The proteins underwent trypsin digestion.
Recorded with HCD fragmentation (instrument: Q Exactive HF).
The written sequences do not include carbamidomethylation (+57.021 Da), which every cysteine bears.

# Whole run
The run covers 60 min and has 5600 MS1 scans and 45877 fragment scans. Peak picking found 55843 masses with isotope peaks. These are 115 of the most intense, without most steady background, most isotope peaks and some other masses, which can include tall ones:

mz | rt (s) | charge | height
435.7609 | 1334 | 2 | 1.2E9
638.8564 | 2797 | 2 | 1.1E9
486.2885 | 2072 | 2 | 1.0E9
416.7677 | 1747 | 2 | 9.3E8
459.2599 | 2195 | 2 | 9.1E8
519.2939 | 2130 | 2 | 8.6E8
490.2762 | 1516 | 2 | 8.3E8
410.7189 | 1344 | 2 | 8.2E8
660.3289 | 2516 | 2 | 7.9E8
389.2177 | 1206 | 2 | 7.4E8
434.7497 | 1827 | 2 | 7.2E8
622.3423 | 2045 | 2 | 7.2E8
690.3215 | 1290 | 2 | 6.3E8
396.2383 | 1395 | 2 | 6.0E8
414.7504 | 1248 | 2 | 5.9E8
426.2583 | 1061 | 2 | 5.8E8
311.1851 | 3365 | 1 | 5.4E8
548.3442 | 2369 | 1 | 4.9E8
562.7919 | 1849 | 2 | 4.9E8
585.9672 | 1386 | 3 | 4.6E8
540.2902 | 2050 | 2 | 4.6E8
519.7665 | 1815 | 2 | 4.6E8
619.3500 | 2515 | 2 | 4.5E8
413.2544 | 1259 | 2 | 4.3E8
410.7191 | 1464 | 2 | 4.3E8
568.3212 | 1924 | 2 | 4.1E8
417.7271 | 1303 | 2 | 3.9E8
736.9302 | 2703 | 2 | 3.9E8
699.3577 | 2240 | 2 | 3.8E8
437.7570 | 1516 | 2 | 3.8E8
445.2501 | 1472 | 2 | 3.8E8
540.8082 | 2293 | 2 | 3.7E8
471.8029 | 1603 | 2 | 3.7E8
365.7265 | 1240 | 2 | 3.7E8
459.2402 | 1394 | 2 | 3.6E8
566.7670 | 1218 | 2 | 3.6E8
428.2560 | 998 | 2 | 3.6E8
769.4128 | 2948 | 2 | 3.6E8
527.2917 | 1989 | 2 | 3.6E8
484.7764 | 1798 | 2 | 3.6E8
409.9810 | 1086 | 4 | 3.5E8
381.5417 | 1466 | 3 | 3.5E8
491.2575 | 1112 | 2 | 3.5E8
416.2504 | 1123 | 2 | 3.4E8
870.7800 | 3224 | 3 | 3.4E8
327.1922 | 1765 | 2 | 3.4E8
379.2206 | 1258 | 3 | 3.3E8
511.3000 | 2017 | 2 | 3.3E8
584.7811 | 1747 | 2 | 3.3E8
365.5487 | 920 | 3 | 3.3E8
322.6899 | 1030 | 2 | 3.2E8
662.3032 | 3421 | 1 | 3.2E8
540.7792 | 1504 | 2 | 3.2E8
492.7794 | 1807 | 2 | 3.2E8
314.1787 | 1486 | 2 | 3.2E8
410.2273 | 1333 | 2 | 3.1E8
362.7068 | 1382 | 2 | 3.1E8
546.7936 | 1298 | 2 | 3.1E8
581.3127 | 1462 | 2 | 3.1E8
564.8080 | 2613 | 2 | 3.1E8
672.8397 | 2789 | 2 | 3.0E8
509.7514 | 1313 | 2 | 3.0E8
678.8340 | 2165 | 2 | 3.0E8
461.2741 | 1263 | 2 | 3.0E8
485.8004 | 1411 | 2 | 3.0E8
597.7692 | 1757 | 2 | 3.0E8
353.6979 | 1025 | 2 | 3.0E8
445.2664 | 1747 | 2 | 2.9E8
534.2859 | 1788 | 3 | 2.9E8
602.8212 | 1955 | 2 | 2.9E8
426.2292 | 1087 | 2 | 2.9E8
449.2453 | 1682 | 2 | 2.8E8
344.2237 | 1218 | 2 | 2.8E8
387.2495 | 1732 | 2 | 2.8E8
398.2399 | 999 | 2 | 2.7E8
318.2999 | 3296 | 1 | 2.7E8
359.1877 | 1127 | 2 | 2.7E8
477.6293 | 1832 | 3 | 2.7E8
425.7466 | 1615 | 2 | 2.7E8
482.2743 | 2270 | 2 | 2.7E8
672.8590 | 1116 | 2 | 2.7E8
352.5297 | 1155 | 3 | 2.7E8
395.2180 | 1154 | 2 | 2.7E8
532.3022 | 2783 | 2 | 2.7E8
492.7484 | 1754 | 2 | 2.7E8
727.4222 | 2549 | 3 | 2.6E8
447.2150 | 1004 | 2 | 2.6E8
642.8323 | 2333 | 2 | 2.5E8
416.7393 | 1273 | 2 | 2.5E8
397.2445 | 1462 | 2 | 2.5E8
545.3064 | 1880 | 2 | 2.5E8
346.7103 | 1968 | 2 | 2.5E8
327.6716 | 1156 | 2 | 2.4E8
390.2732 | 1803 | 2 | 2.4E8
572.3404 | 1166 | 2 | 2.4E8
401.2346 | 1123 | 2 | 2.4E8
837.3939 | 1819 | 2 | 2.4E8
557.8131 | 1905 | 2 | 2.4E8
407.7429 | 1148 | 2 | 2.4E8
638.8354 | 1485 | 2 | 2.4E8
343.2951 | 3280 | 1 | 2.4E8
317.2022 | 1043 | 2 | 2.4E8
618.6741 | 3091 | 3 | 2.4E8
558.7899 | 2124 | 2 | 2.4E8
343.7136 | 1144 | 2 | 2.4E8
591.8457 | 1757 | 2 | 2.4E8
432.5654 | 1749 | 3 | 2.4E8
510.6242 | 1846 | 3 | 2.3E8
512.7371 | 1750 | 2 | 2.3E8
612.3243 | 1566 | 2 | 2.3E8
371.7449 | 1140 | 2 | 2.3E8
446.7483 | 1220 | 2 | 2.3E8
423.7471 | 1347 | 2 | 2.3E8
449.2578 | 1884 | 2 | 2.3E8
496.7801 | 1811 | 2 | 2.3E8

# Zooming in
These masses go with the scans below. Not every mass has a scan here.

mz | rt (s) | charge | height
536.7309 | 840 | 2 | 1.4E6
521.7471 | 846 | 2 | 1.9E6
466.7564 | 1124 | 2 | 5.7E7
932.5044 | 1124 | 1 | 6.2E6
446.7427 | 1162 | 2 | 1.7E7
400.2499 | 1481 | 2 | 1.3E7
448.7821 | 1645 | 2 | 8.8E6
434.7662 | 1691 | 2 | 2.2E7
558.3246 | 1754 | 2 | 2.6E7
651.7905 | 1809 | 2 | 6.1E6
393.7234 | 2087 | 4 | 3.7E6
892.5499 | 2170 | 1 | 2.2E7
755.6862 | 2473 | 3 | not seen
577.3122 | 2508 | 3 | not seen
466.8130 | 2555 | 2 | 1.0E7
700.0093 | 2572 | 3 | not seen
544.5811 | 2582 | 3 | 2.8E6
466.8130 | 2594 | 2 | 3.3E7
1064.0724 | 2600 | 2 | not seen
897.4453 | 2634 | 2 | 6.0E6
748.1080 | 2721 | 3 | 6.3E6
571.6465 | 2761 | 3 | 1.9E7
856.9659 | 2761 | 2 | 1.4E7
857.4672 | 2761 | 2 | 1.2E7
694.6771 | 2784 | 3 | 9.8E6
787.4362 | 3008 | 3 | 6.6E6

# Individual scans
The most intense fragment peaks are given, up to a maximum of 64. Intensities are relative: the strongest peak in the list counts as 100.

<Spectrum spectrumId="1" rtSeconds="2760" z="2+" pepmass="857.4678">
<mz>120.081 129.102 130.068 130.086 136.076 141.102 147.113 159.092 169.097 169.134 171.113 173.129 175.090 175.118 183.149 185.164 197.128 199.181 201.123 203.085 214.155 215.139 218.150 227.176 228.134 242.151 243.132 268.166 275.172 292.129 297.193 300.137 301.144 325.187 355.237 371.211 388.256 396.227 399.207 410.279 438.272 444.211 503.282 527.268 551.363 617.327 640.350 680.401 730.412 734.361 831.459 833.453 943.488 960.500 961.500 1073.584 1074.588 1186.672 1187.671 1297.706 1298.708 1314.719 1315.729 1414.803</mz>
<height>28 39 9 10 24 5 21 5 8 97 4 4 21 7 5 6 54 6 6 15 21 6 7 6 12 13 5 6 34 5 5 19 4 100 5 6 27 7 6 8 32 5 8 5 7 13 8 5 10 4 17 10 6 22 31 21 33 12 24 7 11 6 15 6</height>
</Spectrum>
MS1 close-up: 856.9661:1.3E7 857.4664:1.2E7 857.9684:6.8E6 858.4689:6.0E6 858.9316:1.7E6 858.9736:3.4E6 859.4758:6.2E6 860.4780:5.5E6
Proposed peptides: {"MAPVQLLETLNDIGAK at M+1": 0.99}
Fragment ions: y(1) +K (147.113), y(2) +A (218.150), y(3) +G (275.172), y(4) +I (388.256), y(5) +D (503.282), y(6) +N (617.327), y(7) +L (730.412), y(8) +T (831.459), y(9) +E (960.500), y(10) +L (1073.584), y(11) +L (1186.672), y(12) +Q (1314.719), b(2) +MA (203.085), b(3) +P (300.137), b(4) +V (399.207), b(5) +Q (527.268), b(6) +L (640.350), y(1)-H2O (129.102), y(1)-NH3 (130.086), y(2)-NH3 (201.123), y(12)-NH3 (1297.706), a(2) (175.090), a(4) (371.211), int IGA (242.151), int APV (268.166), int PVQ (325.187), int QLL (355.237), int APVQ (396.227), int PVQL (438.272), int TLND (444.211), int PVQLLE (680.401), y(9) M+1 (961.500), y(10) M+1 (1074.588), y(11) M+1 (1187.671), y(12)-NH3 M+1 (1298.708), y(12) M+1 (1315.729)

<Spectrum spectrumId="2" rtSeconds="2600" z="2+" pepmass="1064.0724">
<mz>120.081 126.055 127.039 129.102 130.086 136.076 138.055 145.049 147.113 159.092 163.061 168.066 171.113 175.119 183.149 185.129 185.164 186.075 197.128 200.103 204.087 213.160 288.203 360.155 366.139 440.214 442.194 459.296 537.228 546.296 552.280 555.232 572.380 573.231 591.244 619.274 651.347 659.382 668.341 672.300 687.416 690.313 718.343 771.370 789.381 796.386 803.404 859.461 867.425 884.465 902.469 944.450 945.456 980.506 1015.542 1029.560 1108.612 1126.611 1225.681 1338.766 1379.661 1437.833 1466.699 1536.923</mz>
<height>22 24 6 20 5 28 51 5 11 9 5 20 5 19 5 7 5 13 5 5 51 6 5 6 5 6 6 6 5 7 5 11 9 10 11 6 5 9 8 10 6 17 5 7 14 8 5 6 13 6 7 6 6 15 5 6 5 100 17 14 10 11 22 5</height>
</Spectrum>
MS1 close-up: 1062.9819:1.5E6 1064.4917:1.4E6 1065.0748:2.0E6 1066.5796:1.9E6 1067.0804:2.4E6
Proposed peptides: {"AADTTMVVLVPGLGDDIQAIK": 0.99}
Fragment ions: y(1) +K (147.113), y(4) +QAI (459.296), y(5) +I (572.380), y(6) +D (687.416), y(8) +GD (859.461), y(10) +GL (1029.560), y(11) +P (1126.611), y(12) +V (1225.681), y(13) +L (1338.766), y(14) +V (1437.833), y(15) +V (1536.923), b(6) (591.244), b(7) +V (690.313), b(8) +V (789.381), b(9) +L (902.469), y(1)-H2O (129.102), y(1)-NH3 (130.086), y(11)-H2O (1108.612), b(5)-H2O (442.194), b(6)-H2O (573.231), b(7)-H2O (672.300), b(8)-H2O (771.370), b(9)-H2O (884.465), int PGLGD (440.214)

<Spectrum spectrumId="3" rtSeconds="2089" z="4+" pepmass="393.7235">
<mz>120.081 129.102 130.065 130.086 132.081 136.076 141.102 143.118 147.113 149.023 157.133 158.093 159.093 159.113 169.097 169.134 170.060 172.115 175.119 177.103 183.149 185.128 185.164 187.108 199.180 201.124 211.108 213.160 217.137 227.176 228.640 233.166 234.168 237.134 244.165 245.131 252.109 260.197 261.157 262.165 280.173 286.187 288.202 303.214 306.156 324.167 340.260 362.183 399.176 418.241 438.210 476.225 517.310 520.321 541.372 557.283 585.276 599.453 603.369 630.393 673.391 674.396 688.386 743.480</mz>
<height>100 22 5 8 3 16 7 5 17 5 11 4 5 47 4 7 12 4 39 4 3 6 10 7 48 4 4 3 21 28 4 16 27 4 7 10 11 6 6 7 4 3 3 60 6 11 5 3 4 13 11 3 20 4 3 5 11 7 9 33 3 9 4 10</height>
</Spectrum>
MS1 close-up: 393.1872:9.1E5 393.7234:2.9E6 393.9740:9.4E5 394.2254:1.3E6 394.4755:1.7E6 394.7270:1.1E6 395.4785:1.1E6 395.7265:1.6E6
Proposed peptides: {"SVHNFMLLLVDKR": 0.99}
Fragment ions: y(1) +R (175.119), y(2) +K (303.214), y(3) +D (418.241), y(4) +V (517.310), y(5) +L (630.393), y(6) +L (743.480), b(2) +SV (187.108), b(3) +H (324.167), b(4) +N (438.210), b(5) +F (585.276), y(1)-NH3 (158.093), b(2)-H2O (169.097), b(3)-H2O (306.156), a(2) (159.113), a(5) (557.283), int LV-CO (185.164), int LL-CO (199.180), int LV (213.160), int ML-CO (217.137), int LL (227.176), int VH (237.134), int ML (245.131), int HN (252.109), int LLL (340.260), int HNF (399.176), F immonium (120.081)

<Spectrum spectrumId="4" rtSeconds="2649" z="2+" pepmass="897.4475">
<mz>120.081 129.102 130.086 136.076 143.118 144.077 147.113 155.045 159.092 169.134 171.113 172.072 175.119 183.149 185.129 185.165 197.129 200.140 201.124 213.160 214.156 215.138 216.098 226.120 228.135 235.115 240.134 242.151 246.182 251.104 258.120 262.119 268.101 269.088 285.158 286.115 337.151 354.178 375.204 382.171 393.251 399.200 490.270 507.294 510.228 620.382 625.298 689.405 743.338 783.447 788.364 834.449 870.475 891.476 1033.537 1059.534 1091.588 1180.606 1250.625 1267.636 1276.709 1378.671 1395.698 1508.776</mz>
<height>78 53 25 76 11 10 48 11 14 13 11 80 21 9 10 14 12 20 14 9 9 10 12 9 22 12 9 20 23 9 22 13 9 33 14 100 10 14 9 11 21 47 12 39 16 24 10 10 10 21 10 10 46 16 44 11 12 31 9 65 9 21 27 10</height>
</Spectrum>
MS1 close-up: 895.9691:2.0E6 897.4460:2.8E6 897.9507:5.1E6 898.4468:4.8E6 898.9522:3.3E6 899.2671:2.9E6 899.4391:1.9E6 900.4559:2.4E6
Proposed peptides: {"NGNLQSFYSYLNFVK": 0.99}
Fragment ions: y(1) +K (147.113), y(2) +V (246.182), y(3) +F (393.251), y(4) +N (507.294), y(5) +L (620.382), y(6) +Y (783.447), y(7) +S (870.475), y(8) +Y (1033.537), y(9) +F (1180.606), y(10) +S (1267.636), y(11) +Q (1395.698), y(12) +L (1508.776), b(2) +NG (172.072), b(3) +N (286.115), b(4) +L (399.200), y(1)-H2O (129.102), y(1)-NH3 (130.086), y(4)-NH3 (490.270), y(11)-NH3 (1378.671), b(2)-NH3 (155.045), b(3)-H2O (268.101), b(3)-NH3 (269.088), b(4)-NH3 (382.171), b(5)-NH3 (510.228), a(2) (144.077), a(3) (258.120), int NL-CO (200.140), int LQ-CO (214.156), int QS (216.098), int NL (228.135), int LQ (242.151), int YS (251.104), int NF (262.119), int GNL (285.158), int LNF (375.204), F immonium (120.081), Y immonium (136.076)

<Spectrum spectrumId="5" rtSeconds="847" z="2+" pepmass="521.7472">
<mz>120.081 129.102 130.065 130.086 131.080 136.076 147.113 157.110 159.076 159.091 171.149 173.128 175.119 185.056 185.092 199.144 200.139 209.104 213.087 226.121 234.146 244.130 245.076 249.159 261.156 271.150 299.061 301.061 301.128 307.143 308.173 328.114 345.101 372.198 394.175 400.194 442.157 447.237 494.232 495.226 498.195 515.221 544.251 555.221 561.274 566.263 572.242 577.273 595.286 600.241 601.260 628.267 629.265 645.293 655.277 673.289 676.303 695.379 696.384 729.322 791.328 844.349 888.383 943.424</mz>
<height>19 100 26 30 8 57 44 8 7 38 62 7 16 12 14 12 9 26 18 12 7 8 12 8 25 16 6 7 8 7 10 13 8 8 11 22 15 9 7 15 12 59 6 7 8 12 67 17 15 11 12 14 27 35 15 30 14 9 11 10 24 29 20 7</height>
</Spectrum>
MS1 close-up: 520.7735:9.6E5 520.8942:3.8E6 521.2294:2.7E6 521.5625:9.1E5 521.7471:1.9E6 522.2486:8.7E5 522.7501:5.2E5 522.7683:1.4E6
Proposed peptides: {"VVDYATCSK": 0.99}
Fragment ions: y(1) +K (147.113), y(2) +S (234.146), y(3) +C (394.175), y(4) +T (495.226), y(5) +A (566.263), y(6) +Y (729.322), y(7) +D (844.349), y(8) +V (943.424), b(2) +VV (199.144), y(1)-H2O (129.102), y(1)-NH3 (130.086), b(7)-H2O (791.328), a(2) (171.149), Y immonium (136.076)

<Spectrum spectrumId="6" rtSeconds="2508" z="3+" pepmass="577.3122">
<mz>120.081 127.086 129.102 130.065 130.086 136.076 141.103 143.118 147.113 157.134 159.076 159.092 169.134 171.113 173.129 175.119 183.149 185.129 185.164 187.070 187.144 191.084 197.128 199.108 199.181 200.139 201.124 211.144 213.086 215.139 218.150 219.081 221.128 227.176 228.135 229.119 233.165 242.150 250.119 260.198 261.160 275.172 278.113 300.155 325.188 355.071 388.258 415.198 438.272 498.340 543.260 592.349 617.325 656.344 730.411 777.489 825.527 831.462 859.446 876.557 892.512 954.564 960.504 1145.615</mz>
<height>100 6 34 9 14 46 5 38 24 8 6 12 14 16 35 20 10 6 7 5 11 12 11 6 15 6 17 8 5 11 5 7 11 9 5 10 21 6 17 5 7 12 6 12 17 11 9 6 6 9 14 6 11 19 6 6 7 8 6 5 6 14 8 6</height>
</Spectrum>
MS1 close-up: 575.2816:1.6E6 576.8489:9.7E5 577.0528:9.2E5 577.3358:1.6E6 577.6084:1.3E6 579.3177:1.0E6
Proposed peptides: {"M[+15.9949]APVQLLETLNDIGAK at M+1": 0.99}
Fragment ions: y(1) +K (147.113), y(2) +A (218.150), y(3) +G (275.172), y(4) +I (388.258), y(6) +ND (617.325), y(7) +L (730.411), y(8) +T (831.462), y(9) +E (960.504), b(2) +M[+15.9949]A (219.081), b(4) +PV (415.198), b(5) +Q (543.260), b(6) +L (656.344), y(1)-H2O (129.102), y(1)-NH3 (130.086), y(2)-H2O (200.139), y(2)-NH3 (201.124), b(6)-CH4SO (592.349), a(2) (191.084), int IGA (242.150), int PVQ (325.188), int PVQL (438.272)

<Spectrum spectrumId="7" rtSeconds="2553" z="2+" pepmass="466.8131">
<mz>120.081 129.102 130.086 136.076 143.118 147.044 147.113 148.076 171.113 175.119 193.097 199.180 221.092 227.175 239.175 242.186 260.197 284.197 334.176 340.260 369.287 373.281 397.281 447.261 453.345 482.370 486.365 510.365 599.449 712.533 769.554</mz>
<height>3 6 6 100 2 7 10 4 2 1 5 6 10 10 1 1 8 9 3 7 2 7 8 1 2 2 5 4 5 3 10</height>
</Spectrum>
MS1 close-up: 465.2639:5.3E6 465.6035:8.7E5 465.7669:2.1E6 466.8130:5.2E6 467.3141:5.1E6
Proposed peptides: {"YGLLLLLK": 0.70, "YGLLILLK": 0.30}
Leucine and isoleucine cannot be told apart here.
Fragment ions (best match): y(1) +K (147.113), y(2) +L (260.197), y(3) +L (373.281), y(4) +L (486.365), y(5) +L (599.449), y(6) +L (712.533), y(7) +G (769.554), b(2) +YG (221.092), b(3) +L (334.176), b(4) +L (447.261), y(1)-H2O (129.102), y(1)-NH3 (130.086), y(2)-H2O (242.186), a(2) (193.097), int GL-CO (143.118), int GL (171.113), int LL-CO (199.180), int LL (227.175), int GLL (284.197), int LLL (340.260), int GLLL (397.281), int LLLL (453.345), Y immonium (136.076)

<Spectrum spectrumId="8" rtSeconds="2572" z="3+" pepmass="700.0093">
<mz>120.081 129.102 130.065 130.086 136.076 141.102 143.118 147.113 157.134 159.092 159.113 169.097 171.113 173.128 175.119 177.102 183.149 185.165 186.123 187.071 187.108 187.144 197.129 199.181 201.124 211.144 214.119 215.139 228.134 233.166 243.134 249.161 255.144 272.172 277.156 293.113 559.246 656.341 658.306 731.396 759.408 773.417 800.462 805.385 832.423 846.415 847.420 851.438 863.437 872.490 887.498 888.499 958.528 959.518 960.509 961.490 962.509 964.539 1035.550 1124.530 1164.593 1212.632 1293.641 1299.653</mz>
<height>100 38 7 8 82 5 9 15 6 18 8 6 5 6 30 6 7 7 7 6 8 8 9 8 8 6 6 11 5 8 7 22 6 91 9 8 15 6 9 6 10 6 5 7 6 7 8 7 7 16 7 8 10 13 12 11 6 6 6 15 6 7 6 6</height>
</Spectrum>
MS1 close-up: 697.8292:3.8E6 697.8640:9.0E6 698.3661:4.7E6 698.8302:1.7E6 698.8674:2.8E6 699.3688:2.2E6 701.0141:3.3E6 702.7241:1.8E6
Proposed peptides: {"KLAGIM[+15.9949]EIYEEFVGDDPR": 0.99}
Fragment ions: y(1) +R (175.119), y(2) +P (272.172), y(5) +GDD (559.246), y(7) +FV (805.385), b(7) (759.408), b(8) +I (872.490), b(9) +Y (1035.550), b(10) +E (1164.593), b(11) +E (1293.641), y(2)-NH3 (255.144), b(5)-H2O++ (233.166), b(15)-H2O++ (847.420), int GI-CO (143.118), int GI (171.113), int EI-CO (215.139), int EI (243.134), int IY-CO (249.161), int IY (277.156), int YE (293.113), F immonium (120.081), Y immonium (136.076)

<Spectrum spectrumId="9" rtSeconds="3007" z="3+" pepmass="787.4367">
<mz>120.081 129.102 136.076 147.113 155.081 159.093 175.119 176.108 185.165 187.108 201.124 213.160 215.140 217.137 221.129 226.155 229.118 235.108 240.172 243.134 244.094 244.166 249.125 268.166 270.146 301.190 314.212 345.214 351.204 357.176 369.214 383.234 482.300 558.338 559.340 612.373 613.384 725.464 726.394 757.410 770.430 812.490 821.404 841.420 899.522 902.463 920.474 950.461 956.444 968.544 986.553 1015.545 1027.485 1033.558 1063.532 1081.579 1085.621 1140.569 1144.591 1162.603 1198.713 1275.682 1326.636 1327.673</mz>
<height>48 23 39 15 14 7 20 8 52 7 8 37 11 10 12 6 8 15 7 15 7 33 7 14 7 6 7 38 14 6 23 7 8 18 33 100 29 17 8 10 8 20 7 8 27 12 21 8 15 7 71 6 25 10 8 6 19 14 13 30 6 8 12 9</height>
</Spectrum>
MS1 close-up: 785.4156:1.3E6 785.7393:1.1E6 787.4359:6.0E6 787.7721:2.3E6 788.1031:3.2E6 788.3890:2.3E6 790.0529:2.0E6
Proposed peptides: {"VLTSVEQYLELVSSSLPGITPK": 0.99}
Fragment ions: y(1) +K (147.113), y(2) +P (244.166), y(3) +T (345.214), y(6) +PGI (612.373), y(8) +SL (812.490), y(9) +S (899.522), y(10) +S (986.553), y(11) +V (1085.621), y(12) +L (1198.713), b(2) +VL (213.160), b(7) (757.410), b(8) +Y (920.474), b(9) +L (1033.558), b(10) +E (1162.603), b(11) +L (1275.682), y(1)-H2O (129.102), y(2)-H2O (226.155), y(10)-H2O (968.544), b(4)-H2O (383.234), b(5)-H2O (482.300), b(8)-H2O (902.463), b(9)-H2O (1015.545), b(10)-H2O (1144.591), a(2) (185.165), int PG (155.081), int SV (187.108), int SL (201.124), int LT (215.140), int VE (229.118), int LE (243.134), int LPG (268.166), int VEQ (357.176), int PGIT (369.214), Y immonium (136.076)

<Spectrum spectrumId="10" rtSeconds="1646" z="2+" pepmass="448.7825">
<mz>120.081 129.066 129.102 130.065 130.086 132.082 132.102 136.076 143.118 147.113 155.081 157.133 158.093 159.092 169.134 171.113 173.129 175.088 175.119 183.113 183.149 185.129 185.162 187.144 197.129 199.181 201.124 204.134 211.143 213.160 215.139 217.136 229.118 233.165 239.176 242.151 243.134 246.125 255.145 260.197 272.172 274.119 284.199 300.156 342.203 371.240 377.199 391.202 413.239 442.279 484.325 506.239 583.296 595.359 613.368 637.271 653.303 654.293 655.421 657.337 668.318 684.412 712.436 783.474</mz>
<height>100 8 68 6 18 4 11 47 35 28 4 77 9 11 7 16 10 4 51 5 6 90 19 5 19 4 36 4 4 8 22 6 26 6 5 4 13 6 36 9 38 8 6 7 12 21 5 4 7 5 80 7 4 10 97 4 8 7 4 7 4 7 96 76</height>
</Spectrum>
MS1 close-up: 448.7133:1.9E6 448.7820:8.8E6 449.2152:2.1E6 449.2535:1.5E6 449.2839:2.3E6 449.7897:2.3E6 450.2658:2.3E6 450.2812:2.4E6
Proposed peptides: {"IAVELVPR": 0.99}
Fragment ions: y(1) +R (175.119), y(2) +P (272.172), y(3) +V (371.240), y(4) +L (484.325), y(5) +E (613.368), y(6) +V (712.436), y(7) +A (783.474), b(2) +IA (185.129), b(3) +V (284.199), b(4) +E (413.239), y(1)-NH3 (158.093), y(2)-NH3 (255.145), y(5)-H2O (595.359), a(2) (157.133), int AV-CO (143.118), int VP-CO (169.134), int AV (171.113), int VP (197.129), int VE-CO (201.124), int LV (213.160), int EL-CO (215.139), int VE (229.118), int EL (243.134), int AVE (300.156), int VEL (342.203)

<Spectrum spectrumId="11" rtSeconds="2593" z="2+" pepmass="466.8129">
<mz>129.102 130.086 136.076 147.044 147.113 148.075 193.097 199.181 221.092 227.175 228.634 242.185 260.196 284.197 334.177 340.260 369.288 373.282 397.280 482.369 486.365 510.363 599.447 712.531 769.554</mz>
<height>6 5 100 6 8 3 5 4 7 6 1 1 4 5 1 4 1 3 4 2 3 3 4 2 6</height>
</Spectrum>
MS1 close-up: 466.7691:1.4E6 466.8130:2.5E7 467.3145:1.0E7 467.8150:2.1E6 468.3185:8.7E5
Proposed peptides: {"YGLLLLLK": 0.70, "YGLLILLK": 0.30}
Leucine and isoleucine cannot be told apart here.
Fragment ions (best match): y(1) +K (147.113), y(2) +L (260.196), y(3) +L (373.282), y(4) +L (486.365), y(5) +L (599.447), y(6) +L (712.531), y(7) +G (769.554), b(2) +YG (221.092), b(3) +L (334.177), y(1)-H2O (129.102), y(1)-NH3 (130.086), y(2)-H2O (242.185), a(2) (193.097), int LL-CO (199.181), int LL (227.175), int GLL (284.197), int LLL (340.260), int GLLL (397.280), Y immonium (136.076)

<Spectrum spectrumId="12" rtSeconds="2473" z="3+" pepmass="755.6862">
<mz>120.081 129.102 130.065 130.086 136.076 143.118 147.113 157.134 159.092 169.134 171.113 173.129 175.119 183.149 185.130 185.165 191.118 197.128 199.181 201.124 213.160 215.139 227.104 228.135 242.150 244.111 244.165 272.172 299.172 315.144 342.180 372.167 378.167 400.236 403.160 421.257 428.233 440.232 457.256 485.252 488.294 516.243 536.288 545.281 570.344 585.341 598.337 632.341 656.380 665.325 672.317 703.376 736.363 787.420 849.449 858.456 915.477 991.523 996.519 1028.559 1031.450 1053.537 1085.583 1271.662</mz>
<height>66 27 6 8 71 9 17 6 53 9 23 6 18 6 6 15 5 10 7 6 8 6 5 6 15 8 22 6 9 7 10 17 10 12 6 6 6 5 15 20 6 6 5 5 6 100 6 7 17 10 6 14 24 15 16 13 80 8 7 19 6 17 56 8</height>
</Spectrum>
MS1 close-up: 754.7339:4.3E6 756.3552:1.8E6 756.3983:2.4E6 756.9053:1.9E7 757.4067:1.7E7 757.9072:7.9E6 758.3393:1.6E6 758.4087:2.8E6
Proposed peptides: {"QQYIGGGEESYGFLAEDFVR": 0.90}
Fragment ions: y(1) +R (175.119), y(3) +FV (421.257), y(4) +D (536.288), y(5) +E (665.325), y(6) +A (736.363), y(7) +L (849.449), y(8) +F (996.519), y(9) +G (1053.537), b(3)-NH3 (403.160), b(4)-NH3 (516.243), b(10)-H2O (1031.450), int IGG (228.135), F immonium (120.081), Y immonium (136.076)

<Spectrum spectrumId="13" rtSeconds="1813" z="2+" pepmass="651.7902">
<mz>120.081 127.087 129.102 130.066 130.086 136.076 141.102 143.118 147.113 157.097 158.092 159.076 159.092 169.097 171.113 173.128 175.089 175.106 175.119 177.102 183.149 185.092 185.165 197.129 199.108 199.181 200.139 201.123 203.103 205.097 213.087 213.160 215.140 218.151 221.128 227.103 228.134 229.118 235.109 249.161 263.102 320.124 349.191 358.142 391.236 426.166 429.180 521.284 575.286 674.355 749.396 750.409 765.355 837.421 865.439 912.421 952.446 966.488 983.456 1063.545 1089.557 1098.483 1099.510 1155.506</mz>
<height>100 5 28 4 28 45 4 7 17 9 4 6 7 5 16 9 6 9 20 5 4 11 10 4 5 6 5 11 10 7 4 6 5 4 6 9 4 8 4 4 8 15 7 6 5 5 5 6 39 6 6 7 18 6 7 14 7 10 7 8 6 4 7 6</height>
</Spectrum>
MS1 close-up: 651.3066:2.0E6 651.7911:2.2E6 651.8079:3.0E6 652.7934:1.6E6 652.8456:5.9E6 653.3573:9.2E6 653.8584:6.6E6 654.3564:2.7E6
Proposed peptides: {"FGDAFDEAQFR": 0.99}
Fragment ions: y(1) +R (175.119), y(4) +AQF (521.284), y(6) +DE (765.355), y(7) +F (912.421), y(8) +A (983.456), y(9) +D (1098.483), y(10) +G (1155.506), b(2) +FG (205.097), b(3) +D (320.124), y(1)-NH3 (158.092), a(2) (177.102), F immonium (120.081)

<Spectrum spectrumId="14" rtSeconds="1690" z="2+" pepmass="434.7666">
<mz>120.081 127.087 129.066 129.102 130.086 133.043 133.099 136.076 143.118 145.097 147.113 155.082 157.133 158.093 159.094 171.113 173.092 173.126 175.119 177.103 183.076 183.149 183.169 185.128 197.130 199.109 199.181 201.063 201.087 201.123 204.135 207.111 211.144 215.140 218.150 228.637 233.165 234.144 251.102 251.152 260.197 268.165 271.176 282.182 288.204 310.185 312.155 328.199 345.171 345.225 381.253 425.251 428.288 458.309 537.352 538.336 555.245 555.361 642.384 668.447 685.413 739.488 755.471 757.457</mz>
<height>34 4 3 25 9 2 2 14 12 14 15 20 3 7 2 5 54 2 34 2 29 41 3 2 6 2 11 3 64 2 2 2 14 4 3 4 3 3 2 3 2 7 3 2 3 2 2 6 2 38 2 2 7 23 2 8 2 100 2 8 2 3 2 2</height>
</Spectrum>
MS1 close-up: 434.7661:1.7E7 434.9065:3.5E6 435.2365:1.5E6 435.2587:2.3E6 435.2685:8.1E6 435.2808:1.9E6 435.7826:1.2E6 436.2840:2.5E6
Proposed peptides: {"EALPIGLR": 0.99}
Fragment ions: y(1) +R (175.119), y(2) +L (288.204), y(3) +G (345.225), y(4) +I (458.309), y(5) +P (555.361), y(6) +L (668.447), y(7) +A (739.488), b(2) +EA (201.087), y(1)-NH3 (158.093), y(2)-NH3 (271.176), y(3)-NH3 (328.199), y(5)-NH3 (538.336), b(2)-H2O (183.076), a(2) (173.092), int IG-CO (143.118), int AL-CO (157.133), int IG (171.113), int LP-CO (183.149), int AL (185.128), int LP (211.144), int PIG (268.165), int ALP (282.182), int LPIG (381.253)

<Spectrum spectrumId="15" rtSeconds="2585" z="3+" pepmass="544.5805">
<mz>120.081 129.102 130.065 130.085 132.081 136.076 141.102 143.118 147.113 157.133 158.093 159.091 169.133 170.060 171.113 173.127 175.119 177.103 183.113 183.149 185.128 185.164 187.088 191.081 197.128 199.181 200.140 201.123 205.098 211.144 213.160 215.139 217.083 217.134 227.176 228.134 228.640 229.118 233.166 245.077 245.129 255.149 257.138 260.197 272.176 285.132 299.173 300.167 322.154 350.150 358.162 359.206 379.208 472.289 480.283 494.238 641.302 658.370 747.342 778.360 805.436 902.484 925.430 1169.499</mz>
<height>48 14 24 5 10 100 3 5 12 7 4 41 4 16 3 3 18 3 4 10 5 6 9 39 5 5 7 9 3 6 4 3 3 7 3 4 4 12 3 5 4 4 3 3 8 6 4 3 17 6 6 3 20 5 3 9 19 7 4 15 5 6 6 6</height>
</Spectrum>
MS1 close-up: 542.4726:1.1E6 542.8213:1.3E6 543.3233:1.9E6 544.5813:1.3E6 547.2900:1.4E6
Proposed peptides: {"YWLDEFHFDGFR": 0.98}
Fragment ions: y(1) +R (175.119), y(3) +GF (379.208), y(4) +D (494.238), y(5) +F (641.302), y(6) +H (778.360), y(7) +F (925.430), y(9) +DE (1169.499), b(2) +YW (350.150), y(1)-NH3 (158.093), a(2) (322.154), int GF-CO (177.103), int LD-CO (201.123), int GF (205.098), int DE-CO (217.083), int LD (229.118), int DE (245.077), int FH-CO (257.138), int FH (285.132), int LDE (358.162), F immonium (120.081), Y immonium (136.076), W immonium (159.091)

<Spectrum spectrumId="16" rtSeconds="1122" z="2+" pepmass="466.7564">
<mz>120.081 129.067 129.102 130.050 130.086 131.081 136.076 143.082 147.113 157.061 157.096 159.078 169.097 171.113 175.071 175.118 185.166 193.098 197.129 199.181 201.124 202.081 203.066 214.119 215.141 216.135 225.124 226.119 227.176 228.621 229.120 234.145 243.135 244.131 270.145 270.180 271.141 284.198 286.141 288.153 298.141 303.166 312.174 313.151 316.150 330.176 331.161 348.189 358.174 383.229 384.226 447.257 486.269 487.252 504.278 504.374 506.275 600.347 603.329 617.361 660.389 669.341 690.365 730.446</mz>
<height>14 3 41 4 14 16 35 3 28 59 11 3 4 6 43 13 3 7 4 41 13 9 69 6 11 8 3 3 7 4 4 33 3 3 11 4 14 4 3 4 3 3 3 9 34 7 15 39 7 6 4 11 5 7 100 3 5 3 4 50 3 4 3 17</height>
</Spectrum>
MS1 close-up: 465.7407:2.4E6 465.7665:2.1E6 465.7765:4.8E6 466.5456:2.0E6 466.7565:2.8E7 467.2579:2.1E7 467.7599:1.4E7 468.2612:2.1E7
Proposed peptides: {"SDLIGVNSK": 0.99}
Fragment ions: y(1) +K (147.113), y(2) +S (234.145), y(3) +N (348.189), y(4) +V (447.257), y(5) +G (504.278), y(6) +I (617.361), y(7) +L (730.446), b(2) +SD (203.066), b(3) +L (316.150), y(1)-H2O (129.102), y(1)-NH3 (130.086), y(2)-H2O (216.135), y(3)-H2O (330.176), y(3)-NH3 (331.161), y(5)-H2O (486.269), y(5)-NH3 (487.252), y(5)-NH3++ (244.131), b(3)-H2O (298.141), a(2) (175.071), a(3) (288.153), int GV (157.096), int IG (171.113), int LI-CO (199.181), int DL-CO (201.124), int NS (202.081), int VN (214.119), int LI (227.176), int DL (229.120), int IGV (270.180), int GVN (271.141), int LIG (284.198), int GVNS (358.174), int IGVN (384.226)

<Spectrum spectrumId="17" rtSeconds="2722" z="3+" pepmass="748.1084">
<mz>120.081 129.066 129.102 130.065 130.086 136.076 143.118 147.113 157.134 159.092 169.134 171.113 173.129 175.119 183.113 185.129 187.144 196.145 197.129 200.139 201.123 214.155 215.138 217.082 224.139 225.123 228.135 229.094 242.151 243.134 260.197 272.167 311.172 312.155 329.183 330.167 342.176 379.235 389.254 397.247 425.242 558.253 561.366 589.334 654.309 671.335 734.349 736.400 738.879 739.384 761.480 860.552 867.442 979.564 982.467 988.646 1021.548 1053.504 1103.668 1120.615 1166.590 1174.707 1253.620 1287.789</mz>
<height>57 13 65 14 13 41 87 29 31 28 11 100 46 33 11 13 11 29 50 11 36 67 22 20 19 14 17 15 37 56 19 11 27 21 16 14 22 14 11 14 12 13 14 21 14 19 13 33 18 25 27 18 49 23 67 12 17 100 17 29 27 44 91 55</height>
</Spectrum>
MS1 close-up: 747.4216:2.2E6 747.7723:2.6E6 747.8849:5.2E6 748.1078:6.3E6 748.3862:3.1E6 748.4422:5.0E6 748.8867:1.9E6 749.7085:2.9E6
Proposed peptides: {"VAISELNNIIADKVSITSLLK at M+1": 0.99}
Fragment ions: y(1) +K (147.113), y(2) +L (260.197), y(3)++ +L (187.144), y(5) +TS (561.366), y(7) +SI (761.480), y(8) +V (860.552), y(9) +K (988.646), y(10) +D (1103.668), y(11) +A (1174.707), y(12) +I (1287.789), y(18)++ (979.564), b(2) +VA (171.113), y(1)-H2O (129.102), y(1)-NH3 (130.086), a(2) (143.118), int ISE-H2O (312.155), int ISE (330.167), int LNN (342.176)

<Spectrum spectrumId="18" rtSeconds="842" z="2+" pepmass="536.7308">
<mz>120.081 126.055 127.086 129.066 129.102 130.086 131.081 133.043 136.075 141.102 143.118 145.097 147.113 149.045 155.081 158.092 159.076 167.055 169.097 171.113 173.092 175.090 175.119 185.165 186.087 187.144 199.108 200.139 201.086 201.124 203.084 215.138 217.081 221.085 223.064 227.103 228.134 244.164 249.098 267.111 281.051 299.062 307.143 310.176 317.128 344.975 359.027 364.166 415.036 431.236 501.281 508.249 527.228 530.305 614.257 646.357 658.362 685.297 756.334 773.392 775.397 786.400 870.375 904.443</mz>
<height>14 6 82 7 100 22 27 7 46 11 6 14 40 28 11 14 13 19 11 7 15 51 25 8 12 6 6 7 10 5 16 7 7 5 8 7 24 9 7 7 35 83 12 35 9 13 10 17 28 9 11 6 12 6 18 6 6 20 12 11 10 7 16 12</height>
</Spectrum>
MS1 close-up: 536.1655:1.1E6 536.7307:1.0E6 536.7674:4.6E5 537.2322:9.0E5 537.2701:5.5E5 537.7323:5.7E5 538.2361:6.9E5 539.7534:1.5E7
Proposed peptides: {"AMNAASYGCK": 0.99}
Fragment ions: y(1) +K (147.113), y(2) +C (307.143), y(3) +G (364.166), y(4) +Y (527.228), y(5) +S (614.257), y(6) +A (685.297), y(7) +A (756.334), y(8) +N (870.375), b(2) +AM (203.084), b(3) +N (317.128), y(1)-H2O (129.102), y(1)-NH3 (130.086), a(2) (175.090), C(cam) immonium (133.043), Y immonium (136.075)

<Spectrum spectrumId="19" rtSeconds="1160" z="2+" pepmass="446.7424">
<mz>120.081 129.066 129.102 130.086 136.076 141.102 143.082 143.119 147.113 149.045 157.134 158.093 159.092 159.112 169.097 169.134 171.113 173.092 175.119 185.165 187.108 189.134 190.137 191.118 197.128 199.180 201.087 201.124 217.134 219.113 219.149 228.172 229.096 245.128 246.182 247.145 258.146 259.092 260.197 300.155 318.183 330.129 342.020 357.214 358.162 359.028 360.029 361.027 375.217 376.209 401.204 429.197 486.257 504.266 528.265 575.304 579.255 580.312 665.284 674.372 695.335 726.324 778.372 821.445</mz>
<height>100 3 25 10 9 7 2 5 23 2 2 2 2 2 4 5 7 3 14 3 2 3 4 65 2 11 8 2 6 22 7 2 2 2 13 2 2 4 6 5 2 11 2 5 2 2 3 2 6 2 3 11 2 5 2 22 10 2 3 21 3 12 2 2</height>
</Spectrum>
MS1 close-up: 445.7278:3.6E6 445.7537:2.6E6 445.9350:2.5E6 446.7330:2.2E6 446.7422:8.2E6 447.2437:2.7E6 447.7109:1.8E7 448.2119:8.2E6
Proposed peptides: {"AFVAEEVK": 0.99}
Fragment ions: y(1) +K (147.113), y(2) +V (246.182), y(4) +EE (504.266), y(5) +A (575.304), y(6) +V (674.372), y(7) +F (821.445), b(2) +AF (219.113), b(3) +V (318.183), y(1)-H2O (129.102), y(1)-NH3 (130.086), y(2)-H2O (228.172), y(3)-H2O (357.214), y(4)-H2O (486.257), a(2) (191.118), int VA-CO (143.119), int VA (171.113), int AE-CO (173.092), int AE (201.087), int FV-CO (219.149), int FV (247.145), int EE (259.092), int VAE (300.155), int AEE (330.129), int EEV (358.162), int VAEE (429.197), F immonium (120.081)

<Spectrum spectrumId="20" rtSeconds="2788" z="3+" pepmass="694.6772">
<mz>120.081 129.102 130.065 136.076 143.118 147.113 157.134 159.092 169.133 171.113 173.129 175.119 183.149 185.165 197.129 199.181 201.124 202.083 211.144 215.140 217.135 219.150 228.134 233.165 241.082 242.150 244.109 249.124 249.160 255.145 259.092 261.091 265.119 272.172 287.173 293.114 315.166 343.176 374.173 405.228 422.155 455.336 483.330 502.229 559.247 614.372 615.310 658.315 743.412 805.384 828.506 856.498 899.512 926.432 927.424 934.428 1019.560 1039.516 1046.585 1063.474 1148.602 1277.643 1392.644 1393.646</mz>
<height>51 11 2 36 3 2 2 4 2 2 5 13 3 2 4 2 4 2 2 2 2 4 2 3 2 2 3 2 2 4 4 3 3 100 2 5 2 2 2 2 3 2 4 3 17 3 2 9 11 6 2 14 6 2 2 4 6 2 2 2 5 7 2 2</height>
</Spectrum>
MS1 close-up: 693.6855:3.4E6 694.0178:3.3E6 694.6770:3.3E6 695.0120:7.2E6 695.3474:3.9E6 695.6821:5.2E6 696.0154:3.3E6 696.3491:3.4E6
Relative to scan 8, this peptide measures about 16.00 Da lighter. The peaks in common include that scan's y(1), y(2), y(5) and y(7). Shifted by that mass: scan 8's b(7) to 743.412, b(8) to 856.498, b(9) to 1019.560, b(10) to 1148.602, b(11) to 1277.643.
Proposed peptides: {"KLAGIMEIYEEFVGDDPR": 0.99}
Fragment ions: y(1) +R (175.119), y(2) +P (272.172), y(4) +DD (502.229), y(5) +G (559.247), y(6) +V (658.315), y(7) +F (805.384), y(8) +E (934.428), y(9) +E (1063.474), b(5) (483.330), b(6) +M (614.372), b(7) +E (743.412), b(8) +I (856.498), b(9) +Y (1019.560), b(10) +E (1148.602), b(11) +E (1277.643), y(2)-NH3 (255.145), b(5)-H2O++ (233.165), a(5) (455.336), a(8) (828.506), int GI-CO (143.118), int GI (171.113), int EE-H2O (241.082), int LAG (242.150), int EE (259.092), int ME (261.091), int YE-CO (265.119), int YE (293.114), int IME (374.173), int YEE (422.155), F immonium (120.081), Y immonium (136.076)

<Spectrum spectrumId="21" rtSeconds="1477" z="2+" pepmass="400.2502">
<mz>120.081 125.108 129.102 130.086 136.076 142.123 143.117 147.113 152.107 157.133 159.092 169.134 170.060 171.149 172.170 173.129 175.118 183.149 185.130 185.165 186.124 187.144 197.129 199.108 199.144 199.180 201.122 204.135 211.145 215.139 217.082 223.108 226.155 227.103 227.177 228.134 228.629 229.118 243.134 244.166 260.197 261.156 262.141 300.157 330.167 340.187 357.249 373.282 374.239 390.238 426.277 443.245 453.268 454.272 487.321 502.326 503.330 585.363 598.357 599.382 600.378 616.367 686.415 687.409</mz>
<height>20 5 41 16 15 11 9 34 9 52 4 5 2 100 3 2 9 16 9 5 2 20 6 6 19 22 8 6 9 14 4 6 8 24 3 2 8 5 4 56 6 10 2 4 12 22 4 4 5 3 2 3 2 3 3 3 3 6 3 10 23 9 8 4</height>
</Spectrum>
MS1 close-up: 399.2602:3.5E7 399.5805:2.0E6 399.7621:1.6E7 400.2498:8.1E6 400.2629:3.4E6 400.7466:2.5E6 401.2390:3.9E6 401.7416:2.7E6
Proposed peptides: {"LTDILPK": 0.98}
Fragment ions: y(1) +K (147.113), y(2) +P (244.166), y(3) +L (357.249), y(5) +DI (585.363), y(6) +T (686.415), b(2) +LT (215.139), b(3) +D (330.167), b(4) +I (443.245), y(1)-H2O (129.102), y(1)-NH3 (130.086), y(2)-H2O (226.155), b(2)-H2O (197.129), a(2) (187.144)

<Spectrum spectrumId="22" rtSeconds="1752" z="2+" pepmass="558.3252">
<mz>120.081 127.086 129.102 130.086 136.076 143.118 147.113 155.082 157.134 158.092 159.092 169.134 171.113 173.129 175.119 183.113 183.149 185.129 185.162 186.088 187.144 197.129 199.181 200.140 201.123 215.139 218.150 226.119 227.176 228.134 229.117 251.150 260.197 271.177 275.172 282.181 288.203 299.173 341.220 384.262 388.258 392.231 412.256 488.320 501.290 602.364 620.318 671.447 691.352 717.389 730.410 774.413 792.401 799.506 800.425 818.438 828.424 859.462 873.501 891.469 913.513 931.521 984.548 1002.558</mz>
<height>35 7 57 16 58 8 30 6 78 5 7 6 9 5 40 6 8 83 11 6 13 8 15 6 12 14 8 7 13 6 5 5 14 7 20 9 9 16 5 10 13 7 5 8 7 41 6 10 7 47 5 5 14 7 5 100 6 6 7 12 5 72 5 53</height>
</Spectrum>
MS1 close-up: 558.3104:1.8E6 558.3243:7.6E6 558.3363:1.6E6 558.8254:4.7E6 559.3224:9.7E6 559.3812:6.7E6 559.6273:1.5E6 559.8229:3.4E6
Proposed peptides: {"IALTDNSLIR": 0.99}
Fragment ions: y(1) +R (175.119), y(2) +I (288.203), y(4) +SL (488.320), y(5) +N (602.364), y(6) +D (717.389), y(7) +T (818.438), y(8) +L (931.521), y(9) +A (1002.558), b(2) +IA (185.129), y(1)-NH3 (158.092), y(2)-NH3 (271.177), y(3)-NH3 (384.262), y(7)-H2O (800.425), y(8)-H2O (913.513), y(9)-H2O (984.548), a(2) (157.134), int SL-CO (173.129), int SL-H2O (183.113), int LT-CO (187.144), int LT-H2O (197.129), int LI-CO (199.181), int SL (201.123), int LT (215.139), int LI (227.176)

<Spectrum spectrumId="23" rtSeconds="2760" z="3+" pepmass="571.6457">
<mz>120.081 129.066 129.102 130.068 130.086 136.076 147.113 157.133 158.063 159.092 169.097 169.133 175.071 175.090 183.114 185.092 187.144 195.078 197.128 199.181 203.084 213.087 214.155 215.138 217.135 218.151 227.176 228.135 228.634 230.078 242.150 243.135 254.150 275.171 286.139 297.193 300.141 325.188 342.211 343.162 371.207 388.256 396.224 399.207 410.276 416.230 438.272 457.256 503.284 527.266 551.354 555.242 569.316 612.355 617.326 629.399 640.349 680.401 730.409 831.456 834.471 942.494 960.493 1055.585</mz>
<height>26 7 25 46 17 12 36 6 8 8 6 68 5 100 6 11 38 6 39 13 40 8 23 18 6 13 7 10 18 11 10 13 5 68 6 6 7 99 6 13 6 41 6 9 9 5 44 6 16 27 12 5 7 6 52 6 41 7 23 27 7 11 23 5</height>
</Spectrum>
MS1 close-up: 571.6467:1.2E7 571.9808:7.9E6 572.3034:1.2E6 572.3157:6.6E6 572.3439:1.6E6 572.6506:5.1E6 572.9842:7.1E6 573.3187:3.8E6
Proposed peptides: {"MAPVQLLETLNDIGAK": 0.99}
Fragment ions: y(1) +K (147.113), y(2) +A (218.151), y(3) +G (275.171), y(4) +I (388.256), y(5) +D (503.284), y(6) +N (617.326), y(7) +L (730.409), y(8) +T (831.456), y(8)++ (416.230), y(9) +E (960.493), b(2) +MA (203.084), b(3) +P (300.141), b(4) +V (399.207), b(5) +Q (527.266), b(6) +L (640.349), y(1)-H2O (129.102), y(1)-NH3 (130.086), y(9)-H2O (942.494), a(2) (175.090), a(6) (612.355), int GA (129.066), int AP (169.097), int PV-CO (169.133), int TL-CO (187.144), int PV (197.128), int LL-CO (199.181), int QL-CO (214.155), int TL (215.138), int LL (227.176), int VQ (228.135), int ND (230.078), int QL (242.150), int LE (243.135), int DIG (286.139), int PVQ (325.188), int LND (343.162), int APVQ (396.224), int PVQL (438.272), int PVQLL (551.354), int PVQLLE (680.401)

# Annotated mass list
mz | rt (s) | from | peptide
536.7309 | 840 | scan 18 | AMNAASYGCK
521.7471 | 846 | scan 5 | VVDYATCSK
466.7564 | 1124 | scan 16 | SDLIGVNSK
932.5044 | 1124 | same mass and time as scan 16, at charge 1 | SDLIGVNSK
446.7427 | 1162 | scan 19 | AFVAEEVK
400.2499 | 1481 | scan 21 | LTDILPK
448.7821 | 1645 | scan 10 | IAVELVPR
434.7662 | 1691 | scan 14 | EALPIGLR
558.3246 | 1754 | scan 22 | IALTDNSLIR
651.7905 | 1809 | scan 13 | FGDAFDEAQFR
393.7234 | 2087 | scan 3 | SVHNFMLLLVDKR
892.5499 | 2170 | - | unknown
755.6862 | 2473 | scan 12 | QQYIGGGEESYGFLAEDFVR
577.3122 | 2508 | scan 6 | M[+15.9949]APVQLLETLNDIGAK at M+1
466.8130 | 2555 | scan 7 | YGLLLLLK (I or L uncertain)
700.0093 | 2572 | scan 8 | KLAGIM[+15.9949]EIYEEFVGDDPR
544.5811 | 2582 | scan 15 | YWLDEFHFDGFR
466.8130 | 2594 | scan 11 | YGLLLLLK (I or L uncertain)
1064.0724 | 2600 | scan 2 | AADTTMVVLVPGLGDDIQAIK
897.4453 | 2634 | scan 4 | NGNLQSFYSYLNFVK
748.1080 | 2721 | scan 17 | VAISELNNIIADKVSITSLLK at M+1
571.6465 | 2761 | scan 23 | MAPVQLLETLNDIGAK
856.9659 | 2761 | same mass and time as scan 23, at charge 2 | MAPVQLLETLNDIGAK
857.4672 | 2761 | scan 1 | MAPVQLLETLNDIGAK at M+1
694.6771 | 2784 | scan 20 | KLAGIMEIYEEFVGDDPR
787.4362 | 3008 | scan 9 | VLTSVEQYLELVSSSLPGITPK